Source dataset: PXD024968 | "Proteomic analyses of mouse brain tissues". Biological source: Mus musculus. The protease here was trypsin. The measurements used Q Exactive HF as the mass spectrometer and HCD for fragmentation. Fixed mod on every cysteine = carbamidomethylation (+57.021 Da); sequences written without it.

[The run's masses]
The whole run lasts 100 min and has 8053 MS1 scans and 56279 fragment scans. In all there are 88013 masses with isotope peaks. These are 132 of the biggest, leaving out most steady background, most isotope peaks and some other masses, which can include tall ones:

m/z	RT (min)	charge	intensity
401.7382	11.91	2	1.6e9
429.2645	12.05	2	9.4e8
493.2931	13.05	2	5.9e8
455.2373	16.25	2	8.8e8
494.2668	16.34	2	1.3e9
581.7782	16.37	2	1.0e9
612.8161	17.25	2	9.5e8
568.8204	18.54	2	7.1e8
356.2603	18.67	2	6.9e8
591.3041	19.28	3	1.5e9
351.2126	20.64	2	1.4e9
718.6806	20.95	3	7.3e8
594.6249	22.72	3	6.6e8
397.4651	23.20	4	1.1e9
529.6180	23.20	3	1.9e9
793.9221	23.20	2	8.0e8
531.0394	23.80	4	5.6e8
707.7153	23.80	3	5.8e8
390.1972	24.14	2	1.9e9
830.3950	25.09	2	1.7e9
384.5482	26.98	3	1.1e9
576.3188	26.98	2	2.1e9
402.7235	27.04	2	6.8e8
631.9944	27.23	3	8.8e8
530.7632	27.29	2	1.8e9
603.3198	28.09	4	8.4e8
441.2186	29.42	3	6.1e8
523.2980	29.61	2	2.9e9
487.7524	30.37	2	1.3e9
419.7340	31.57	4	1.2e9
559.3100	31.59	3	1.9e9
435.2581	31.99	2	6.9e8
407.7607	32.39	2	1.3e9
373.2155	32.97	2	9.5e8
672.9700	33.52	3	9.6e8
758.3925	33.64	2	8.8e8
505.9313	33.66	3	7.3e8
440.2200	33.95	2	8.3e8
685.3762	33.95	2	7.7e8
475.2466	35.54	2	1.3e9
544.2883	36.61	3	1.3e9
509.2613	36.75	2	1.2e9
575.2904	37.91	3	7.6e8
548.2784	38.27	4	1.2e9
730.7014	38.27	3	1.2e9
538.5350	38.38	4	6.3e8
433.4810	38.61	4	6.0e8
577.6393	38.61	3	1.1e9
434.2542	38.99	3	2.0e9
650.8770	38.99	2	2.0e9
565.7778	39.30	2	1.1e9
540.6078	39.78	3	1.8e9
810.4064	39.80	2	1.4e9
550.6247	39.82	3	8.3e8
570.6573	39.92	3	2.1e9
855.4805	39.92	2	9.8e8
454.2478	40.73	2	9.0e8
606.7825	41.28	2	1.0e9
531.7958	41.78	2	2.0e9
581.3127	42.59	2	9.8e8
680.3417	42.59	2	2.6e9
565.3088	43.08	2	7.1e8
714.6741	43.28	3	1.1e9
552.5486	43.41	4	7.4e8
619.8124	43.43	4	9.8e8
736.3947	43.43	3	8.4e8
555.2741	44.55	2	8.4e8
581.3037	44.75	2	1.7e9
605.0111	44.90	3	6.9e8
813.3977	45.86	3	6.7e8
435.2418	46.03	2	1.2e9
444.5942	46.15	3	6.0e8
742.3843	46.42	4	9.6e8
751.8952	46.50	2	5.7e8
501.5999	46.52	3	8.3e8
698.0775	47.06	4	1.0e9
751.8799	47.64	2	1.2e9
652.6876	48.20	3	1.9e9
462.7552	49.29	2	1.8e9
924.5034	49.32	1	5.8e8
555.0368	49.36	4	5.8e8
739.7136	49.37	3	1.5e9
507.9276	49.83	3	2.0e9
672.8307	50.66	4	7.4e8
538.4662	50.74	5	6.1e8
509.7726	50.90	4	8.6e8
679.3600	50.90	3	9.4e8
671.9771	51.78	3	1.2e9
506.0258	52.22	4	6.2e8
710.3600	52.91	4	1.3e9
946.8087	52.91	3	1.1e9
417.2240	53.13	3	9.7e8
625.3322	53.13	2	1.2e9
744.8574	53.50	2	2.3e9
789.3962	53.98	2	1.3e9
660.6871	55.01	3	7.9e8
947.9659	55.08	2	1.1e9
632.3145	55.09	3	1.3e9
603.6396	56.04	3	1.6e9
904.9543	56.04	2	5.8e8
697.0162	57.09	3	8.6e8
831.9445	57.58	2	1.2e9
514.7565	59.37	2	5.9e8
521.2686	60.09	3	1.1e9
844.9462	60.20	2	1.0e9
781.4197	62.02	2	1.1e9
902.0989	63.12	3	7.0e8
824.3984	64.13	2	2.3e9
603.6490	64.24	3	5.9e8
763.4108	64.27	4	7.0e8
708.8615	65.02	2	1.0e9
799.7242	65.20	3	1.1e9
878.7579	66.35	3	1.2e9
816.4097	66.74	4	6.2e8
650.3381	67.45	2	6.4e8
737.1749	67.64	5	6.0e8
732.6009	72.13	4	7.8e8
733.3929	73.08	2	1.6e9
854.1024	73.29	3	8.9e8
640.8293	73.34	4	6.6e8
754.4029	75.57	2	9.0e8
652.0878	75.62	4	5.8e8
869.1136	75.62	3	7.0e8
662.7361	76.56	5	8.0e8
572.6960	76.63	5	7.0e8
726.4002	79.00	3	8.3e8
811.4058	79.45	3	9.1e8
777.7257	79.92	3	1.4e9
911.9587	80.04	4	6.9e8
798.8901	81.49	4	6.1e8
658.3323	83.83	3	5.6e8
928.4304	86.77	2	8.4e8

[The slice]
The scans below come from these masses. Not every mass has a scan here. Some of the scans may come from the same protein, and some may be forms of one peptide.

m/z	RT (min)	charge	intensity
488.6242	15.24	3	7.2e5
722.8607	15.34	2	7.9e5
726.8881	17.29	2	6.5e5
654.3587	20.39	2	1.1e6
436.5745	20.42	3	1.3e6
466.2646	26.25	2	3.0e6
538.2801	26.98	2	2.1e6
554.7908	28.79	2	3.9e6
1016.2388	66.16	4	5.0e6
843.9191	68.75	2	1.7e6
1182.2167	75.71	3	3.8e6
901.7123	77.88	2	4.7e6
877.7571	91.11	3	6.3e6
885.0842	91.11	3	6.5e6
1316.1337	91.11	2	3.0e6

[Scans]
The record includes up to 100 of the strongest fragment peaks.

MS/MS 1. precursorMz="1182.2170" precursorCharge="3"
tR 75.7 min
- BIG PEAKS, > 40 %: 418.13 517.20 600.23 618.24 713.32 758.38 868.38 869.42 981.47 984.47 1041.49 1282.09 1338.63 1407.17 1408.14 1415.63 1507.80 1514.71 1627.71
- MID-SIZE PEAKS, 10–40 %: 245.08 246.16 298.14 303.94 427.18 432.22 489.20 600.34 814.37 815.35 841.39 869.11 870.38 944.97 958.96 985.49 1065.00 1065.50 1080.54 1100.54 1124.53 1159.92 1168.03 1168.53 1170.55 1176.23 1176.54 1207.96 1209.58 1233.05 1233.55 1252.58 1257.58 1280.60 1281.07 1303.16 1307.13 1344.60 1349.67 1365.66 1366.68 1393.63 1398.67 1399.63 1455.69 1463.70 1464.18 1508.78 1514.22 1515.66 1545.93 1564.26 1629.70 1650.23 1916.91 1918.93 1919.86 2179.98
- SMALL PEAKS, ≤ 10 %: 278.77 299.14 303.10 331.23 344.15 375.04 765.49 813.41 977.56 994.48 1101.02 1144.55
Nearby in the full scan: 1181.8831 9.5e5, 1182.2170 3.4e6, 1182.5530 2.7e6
Top candidate: no peptide assigned

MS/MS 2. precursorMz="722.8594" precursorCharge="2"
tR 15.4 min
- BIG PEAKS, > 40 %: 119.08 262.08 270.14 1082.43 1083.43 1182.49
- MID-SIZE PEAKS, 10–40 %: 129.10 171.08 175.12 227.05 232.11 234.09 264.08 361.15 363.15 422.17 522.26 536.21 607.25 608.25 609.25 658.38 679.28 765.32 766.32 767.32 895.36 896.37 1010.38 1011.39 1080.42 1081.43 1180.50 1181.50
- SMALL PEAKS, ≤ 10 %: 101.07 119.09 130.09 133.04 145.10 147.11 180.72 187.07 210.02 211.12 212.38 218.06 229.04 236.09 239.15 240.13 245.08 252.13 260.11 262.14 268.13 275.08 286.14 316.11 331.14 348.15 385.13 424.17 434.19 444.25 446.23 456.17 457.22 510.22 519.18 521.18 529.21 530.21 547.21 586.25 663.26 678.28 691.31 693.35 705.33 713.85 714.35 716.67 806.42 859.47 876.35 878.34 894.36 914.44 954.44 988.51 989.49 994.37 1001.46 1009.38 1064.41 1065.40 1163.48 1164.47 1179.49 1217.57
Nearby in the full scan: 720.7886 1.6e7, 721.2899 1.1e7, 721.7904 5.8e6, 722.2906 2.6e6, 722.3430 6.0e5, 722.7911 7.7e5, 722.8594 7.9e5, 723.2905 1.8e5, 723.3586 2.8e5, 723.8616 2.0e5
Top candidate: ARNDESQLSPATR
Estimated confidence: 90%
Matched peaks: 175.12 -> y1, 444.25 -> y4, 859.47 -> y8, 988.51 -> y9, 1217.57 -> y11, 457.22 -> b4, 586.25 -> b5, 914.44 -> b8, 1001.46 -> b9, 211.12 -> b2-17, 713.85 -> prec-18(2+), 714.35 -> prec-17(2+), 101.07 -> Q immonium

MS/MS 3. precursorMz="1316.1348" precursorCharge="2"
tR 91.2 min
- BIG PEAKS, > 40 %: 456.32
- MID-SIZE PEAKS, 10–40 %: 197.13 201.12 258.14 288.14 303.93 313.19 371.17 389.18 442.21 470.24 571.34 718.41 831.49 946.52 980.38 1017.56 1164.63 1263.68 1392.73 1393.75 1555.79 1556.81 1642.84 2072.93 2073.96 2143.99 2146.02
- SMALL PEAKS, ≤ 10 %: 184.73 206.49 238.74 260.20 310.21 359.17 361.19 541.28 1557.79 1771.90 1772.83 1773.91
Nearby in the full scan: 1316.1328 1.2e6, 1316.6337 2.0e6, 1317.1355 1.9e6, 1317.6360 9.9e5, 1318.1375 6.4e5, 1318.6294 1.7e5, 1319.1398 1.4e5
Top candidate: TVGMVAGDEESYEVFADLFDPVIK
Estimated confidence: 99%
Matched peaks: 260.20 -> y2, 456.32 -> y4, 571.34 -> y5, 718.41 -> y6, 831.49 -> y7, 946.52 -> y8, 1017.56 -> y9, 1164.63 -> y10, 1263.68 -> y11, 1392.73 -> y12, 1555.79 -> y13, 1642.84 -> y14, 1771.90 -> y15, 2072.93 -> y18, 2143.99 -> y19, 201.12 -> b2, 258.14 -> b3, 389.18 -> b4, 371.17 -> b4-18, 470.24 -> b5-18, 541.28 -> b6-18, 361.19 -> a4, 197.13 -> internal PV, 288.14 -> internal VGM, 310.21 -> internal PVI, 359.17 -> internal GMVA

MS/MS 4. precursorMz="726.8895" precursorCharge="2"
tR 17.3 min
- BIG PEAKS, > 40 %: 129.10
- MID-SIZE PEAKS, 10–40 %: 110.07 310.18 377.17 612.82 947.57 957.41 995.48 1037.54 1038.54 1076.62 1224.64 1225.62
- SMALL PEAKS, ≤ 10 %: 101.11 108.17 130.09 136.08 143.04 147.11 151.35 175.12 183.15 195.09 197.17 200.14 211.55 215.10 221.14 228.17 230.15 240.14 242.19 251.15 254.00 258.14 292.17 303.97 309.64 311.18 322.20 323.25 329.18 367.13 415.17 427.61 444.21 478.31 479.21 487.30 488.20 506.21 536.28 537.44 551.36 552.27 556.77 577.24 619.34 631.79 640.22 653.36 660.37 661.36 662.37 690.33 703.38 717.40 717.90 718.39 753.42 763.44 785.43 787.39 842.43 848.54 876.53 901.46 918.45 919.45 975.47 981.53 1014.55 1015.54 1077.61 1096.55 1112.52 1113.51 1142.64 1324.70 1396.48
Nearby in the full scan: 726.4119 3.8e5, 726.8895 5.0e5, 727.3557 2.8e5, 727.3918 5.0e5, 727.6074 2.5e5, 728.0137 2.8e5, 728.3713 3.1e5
Top candidate: KVLHGEVIAEKDD
Estimated confidence: 99%
Matched peaks: 377.17 -> y3, 506.21 -> y4, 577.24 -> y5, 690.33 -> y6, 918.45 -> y8, 975.47 -> y9, 1112.52 -> y10, 556.77 -> y10(2+), 1225.62 -> y11, 1324.70 -> y12, 228.17 -> b2, 478.31 -> b4, 763.44 -> b7, 876.53 -> b8, 947.57 -> b9, 1076.62 -> b10, 660.37 -> b12(2+), 488.20 -> y4-18, 323.25 -> b3-18, 101.11 -> a1, 848.54 -> a8, 717.90 -> prec-18(2+), 718.39 -> prec-17(2+), 329.18 -> internal AEK, 444.21 -> internal AEKD, 110.07 -> H immonium

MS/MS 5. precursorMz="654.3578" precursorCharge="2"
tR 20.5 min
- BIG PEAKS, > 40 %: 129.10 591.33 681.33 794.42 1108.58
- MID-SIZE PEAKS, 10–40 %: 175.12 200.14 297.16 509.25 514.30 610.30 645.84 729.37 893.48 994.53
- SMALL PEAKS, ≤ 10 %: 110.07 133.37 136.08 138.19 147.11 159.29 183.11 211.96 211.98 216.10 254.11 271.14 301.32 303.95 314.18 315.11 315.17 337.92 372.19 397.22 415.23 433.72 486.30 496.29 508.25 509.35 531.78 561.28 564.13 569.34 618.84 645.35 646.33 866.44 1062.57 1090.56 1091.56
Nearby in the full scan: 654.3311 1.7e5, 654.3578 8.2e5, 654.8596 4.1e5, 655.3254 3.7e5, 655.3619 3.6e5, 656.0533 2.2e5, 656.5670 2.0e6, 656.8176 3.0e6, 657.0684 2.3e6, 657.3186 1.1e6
Top candidate: AKNTVIATGGYGR
Estimated confidence: 99%
Matched peaks: 175.12 -> y1, 509.25 -> y5, 610.30 -> y6, 681.33 -> y7, 794.42 -> y8, 893.48 -> y9, 994.53 -> y10, 1108.58 -> y11, 618.84 -> y12(2+), 200.14 -> b2, 314.18 -> b3, 415.23 -> b4, 514.30 -> b5, 1090.56 -> y11-18, 183.11 -> b2-17, 297.16 -> b3-17, 397.22 -> b4-18, 496.29 -> b5-18, 486.30 -> a5, 645.35 -> prec-18(2+), 645.84 -> prec-17(2+), 216.10 -> internal NT, 315.17 -> internal NTV, 136.08 -> Y immonium, 1091.56 -> y11-18 13C

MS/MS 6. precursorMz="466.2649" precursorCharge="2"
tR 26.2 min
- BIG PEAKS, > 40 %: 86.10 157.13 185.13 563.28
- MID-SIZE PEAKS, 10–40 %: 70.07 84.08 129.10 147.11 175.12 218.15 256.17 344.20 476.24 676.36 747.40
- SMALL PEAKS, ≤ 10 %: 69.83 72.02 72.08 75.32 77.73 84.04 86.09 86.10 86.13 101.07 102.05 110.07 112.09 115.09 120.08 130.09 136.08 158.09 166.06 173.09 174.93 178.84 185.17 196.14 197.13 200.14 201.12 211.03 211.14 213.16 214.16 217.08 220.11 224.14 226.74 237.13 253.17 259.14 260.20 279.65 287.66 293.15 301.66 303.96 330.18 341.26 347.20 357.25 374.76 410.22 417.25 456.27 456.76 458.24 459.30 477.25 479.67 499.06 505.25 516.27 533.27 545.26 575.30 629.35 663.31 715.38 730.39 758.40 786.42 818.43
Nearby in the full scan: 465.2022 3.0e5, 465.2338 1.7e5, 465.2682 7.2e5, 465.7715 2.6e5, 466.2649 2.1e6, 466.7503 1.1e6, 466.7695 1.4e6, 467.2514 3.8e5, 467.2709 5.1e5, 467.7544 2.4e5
Top candidate: LAAISEATR
Estimated confidence: 99%
Matched peaks: 175.12 -> y1, 347.20 -> y3, 476.24 -> y4, 563.28 -> y5, 676.36 -> y6, 747.40 -> y7, 818.43 -> y8, 185.13 -> b2, 256.17 -> b3, 158.09 -> y1-17, 259.14 -> y2-17, 330.18 -> y3-17, 458.24 -> y4-18, 545.26 -> y5-18, 157.13 -> a2, 173.09 -> internal AT, 201.12 -> internal IS, 217.08 -> internal SE, 84.04 -> E-18 immonium, 86.10 -> L/I immonium, 102.05 -> E immonium, 112.09 -> R-17 immonium

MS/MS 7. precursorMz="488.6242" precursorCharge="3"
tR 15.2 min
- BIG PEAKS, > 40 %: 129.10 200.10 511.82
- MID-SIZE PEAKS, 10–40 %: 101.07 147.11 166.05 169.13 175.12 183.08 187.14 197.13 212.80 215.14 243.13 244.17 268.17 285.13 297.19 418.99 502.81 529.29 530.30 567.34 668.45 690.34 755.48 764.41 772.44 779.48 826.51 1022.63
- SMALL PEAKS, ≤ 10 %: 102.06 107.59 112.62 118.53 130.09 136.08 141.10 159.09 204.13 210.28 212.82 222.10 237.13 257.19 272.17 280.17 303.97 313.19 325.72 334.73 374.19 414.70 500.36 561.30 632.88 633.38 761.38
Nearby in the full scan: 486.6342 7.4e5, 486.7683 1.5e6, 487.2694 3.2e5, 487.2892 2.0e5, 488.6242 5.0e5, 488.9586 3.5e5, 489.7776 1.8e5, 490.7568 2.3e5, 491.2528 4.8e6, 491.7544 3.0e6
Top candidate: AQLEPVASPAKKPK
Estimated confidence: 99%
Matched peaks: 147.11 -> y1, 244.17 -> y2, 500.36 -> y4, 668.45 -> y6, 334.73 -> y6(2+), 755.48 -> y7, 826.51 -> y8, 1022.63 -> y10, 511.82 -> y10(2+), 632.88 -> y12(2+), 200.10 -> b2, 313.19 -> b3, 129.10 -> y1-18, 130.09 -> y1-17, 502.81 -> y10-18(2+), 567.34 -> y11-18(2+), 183.08 -> b2-17, 169.13 -> internal PV-28, 197.13 -> internal PV, 215.14 -> internal LE-28, 243.13 -> internal LE, 268.17 -> internal PVA, 297.19 -> internal PAK, 101.07 -> Q immonium, 102.06 -> E immonium

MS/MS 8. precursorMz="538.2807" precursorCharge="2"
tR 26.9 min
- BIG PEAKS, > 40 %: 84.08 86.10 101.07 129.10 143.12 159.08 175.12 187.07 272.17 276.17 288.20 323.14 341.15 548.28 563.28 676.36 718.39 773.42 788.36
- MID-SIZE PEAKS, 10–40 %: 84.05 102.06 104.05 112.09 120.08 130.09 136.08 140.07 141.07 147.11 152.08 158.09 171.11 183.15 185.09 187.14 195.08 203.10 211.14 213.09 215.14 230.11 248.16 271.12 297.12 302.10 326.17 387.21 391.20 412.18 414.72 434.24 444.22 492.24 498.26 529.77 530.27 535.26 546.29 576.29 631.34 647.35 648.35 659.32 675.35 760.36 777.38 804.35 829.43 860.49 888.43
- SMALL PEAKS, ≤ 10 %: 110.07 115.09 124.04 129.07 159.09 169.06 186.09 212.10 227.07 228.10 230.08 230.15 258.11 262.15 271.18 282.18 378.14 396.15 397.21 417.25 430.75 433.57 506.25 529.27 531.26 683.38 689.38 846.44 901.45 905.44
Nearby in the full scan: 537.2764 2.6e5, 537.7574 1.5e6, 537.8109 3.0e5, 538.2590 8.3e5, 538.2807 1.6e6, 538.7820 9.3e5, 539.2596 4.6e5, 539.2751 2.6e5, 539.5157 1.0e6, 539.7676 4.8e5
Top candidate: MRIEEEIR
Estimated confidence: 98%
Matched peaks: 175.12 -> y1, 288.20 -> y2, 417.25 -> y3, 546.29 -> y4, 530.27 -> b4, 659.32 -> b5, 788.36 -> b6, 901.45 -> b7, 158.09 -> y1-17, 271.18 -> y2-17, 271.12 -> b2-17, 529.77 -> prec-17(2+), 84.05 -> E-18 immonium, 86.10 -> L/I immonium, 102.06 -> E immonium, 104.05 -> M immonium, 112.09 -> R-17 immonium
Likely also present: ETQAVNWTK (2+, m/z 538.77): 147.11 -> y1, 248.16 -> y2, 434.24 -> y3, 548.28 -> y4, 647.35 -> y5, 718.39 -> y6, 846.44 -> y7

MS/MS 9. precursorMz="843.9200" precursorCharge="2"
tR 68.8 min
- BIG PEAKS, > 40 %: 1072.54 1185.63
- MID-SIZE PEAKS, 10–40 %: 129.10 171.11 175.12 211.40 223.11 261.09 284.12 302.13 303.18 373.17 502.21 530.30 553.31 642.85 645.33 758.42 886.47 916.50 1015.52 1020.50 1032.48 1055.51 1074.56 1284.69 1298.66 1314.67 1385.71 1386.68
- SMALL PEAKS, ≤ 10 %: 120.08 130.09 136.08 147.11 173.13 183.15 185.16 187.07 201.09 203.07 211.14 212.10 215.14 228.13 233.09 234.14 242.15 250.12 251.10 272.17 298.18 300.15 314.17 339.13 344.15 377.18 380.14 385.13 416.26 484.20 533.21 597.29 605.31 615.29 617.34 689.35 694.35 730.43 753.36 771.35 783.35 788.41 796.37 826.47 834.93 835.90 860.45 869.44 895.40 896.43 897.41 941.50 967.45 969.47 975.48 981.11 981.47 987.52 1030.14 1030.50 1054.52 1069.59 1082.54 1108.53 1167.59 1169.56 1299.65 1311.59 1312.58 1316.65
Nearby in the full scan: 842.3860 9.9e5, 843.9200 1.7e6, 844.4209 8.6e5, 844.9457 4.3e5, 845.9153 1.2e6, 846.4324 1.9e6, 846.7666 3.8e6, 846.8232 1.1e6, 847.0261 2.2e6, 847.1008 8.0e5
Top candidate: ESADPLSAWLQDAKR
Estimated confidence: 90%
Matched peaks: 175.12 -> y1, 617.34 -> y5, 730.43 -> y6, 916.50 -> y7, 987.52 -> y8, 1074.56 -> y9, 1284.69 -> y11, 642.85 -> y11(2+), 771.35 -> b8, 385.13 -> b4-18, 834.93 -> prec-18(2+)

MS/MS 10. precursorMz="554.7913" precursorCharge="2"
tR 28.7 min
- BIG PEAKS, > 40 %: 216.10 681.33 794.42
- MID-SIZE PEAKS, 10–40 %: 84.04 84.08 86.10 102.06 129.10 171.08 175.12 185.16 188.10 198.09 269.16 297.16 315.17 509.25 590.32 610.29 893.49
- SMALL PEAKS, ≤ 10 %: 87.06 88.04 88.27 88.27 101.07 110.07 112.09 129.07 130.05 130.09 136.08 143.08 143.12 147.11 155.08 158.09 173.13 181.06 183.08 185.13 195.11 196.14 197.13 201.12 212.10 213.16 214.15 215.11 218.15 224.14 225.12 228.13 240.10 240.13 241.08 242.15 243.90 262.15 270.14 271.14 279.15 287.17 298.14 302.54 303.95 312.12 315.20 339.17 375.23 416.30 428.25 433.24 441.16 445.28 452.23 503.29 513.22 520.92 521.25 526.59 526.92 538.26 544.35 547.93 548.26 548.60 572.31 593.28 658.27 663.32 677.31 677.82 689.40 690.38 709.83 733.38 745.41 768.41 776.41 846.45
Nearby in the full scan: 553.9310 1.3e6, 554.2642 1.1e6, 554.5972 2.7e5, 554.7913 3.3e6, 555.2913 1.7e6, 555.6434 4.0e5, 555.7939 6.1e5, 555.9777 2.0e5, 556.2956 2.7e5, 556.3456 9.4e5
Against scan 5, this peptide measures about 199.13 Da lighter. Shared peaks include scan 5's y1, y5, y6, y7, y8 and y9. Moved by the same mass: that scan's b4 to 216.10 (b2 here), b5 to 315.17 (b3 here).
Top candidate: NTVIATGGYGR
Estimated confidence: 99%
Matched peaks: 175.12 -> y1, 452.23 -> y4, 509.25 -> y5, 610.29 -> y6, 681.33 -> y7, 794.42 -> y8, 893.49 -> y9, 216.10 -> b2, 315.17 -> b3, 428.25 -> b4, 158.09 -> y1-17, 215.11 -> y2-17, 663.32 -> y7-18, 776.41 -> y8-18, 198.09 -> b2-18, 297.16 -> b3-18, 298.14 -> b3-17, 87.06 -> a1, 188.10 -> a2, 287.17 -> a3, 173.13 -> internal TV-28, 185.13 -> internal IA, 185.16 -> internal VI-28, 201.12 -> internal TV, 213.16 -> internal VI, 86.10 -> L/I immonium, 112.09 -> R-17 immonium, 136.08 -> Y immonium

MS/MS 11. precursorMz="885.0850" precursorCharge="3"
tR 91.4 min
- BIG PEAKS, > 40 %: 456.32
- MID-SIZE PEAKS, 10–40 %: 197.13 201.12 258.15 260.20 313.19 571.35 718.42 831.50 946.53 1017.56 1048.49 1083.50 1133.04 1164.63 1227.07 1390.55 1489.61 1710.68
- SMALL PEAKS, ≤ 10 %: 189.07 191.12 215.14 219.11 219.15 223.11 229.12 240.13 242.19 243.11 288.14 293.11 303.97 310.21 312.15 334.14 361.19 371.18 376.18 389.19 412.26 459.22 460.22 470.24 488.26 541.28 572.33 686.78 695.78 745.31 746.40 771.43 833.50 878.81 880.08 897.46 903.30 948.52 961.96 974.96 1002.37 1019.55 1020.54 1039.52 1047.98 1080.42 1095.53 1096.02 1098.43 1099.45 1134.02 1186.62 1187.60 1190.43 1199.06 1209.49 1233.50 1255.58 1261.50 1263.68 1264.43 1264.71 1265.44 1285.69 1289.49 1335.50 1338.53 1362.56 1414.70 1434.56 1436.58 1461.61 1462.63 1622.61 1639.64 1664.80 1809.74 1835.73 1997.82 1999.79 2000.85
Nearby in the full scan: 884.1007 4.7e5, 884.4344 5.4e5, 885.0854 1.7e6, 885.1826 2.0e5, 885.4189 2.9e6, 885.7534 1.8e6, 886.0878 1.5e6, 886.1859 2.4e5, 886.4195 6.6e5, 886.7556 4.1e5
Top candidate: not identified

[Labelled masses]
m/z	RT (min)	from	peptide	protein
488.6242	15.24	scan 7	AQLEPVASPAKKPK	Plec
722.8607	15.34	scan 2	ARNDESQLSPATR	Plec
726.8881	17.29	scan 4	KVLHGEVIAEKDD	Hacd1
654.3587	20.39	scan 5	AKNTVIATGGYGR	Sdha
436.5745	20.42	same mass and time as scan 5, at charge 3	AKNTVIATGGYGR	Sdha
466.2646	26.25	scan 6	LAAISEATR	Plec
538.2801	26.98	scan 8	MRIEEEIR	Plec
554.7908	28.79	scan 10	NTVIATGGYGR	Sdha
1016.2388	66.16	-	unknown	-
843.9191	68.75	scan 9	ESADPLSAWLQDAKR	Plec
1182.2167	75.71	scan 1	unknown	-
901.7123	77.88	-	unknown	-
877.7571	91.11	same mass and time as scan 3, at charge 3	TVGMVAGDEESYEVFADLFDPVIK	Ckmt2
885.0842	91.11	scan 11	unknown	-
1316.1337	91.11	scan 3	TVGMVAGDEESYEVFADLFDPVIK	Ckmt2

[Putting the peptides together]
- Scans 2, 6, 7, 8 and 9: 5 peptides of Plectin (Plec, Q9QXS1). These scans cover residues 720-732, 1359-1373, 1436-1449, 1593-1600 and 1984-1992 of its 4691 residues.
- Scans 5 and 10: 2 peptides of Succinate dehydrogenase [ubiquinone] flavoprotein subunit, mitochondrial (Sdha, Q8K2B3). These scans cover residues 249-261 of its 664 residues.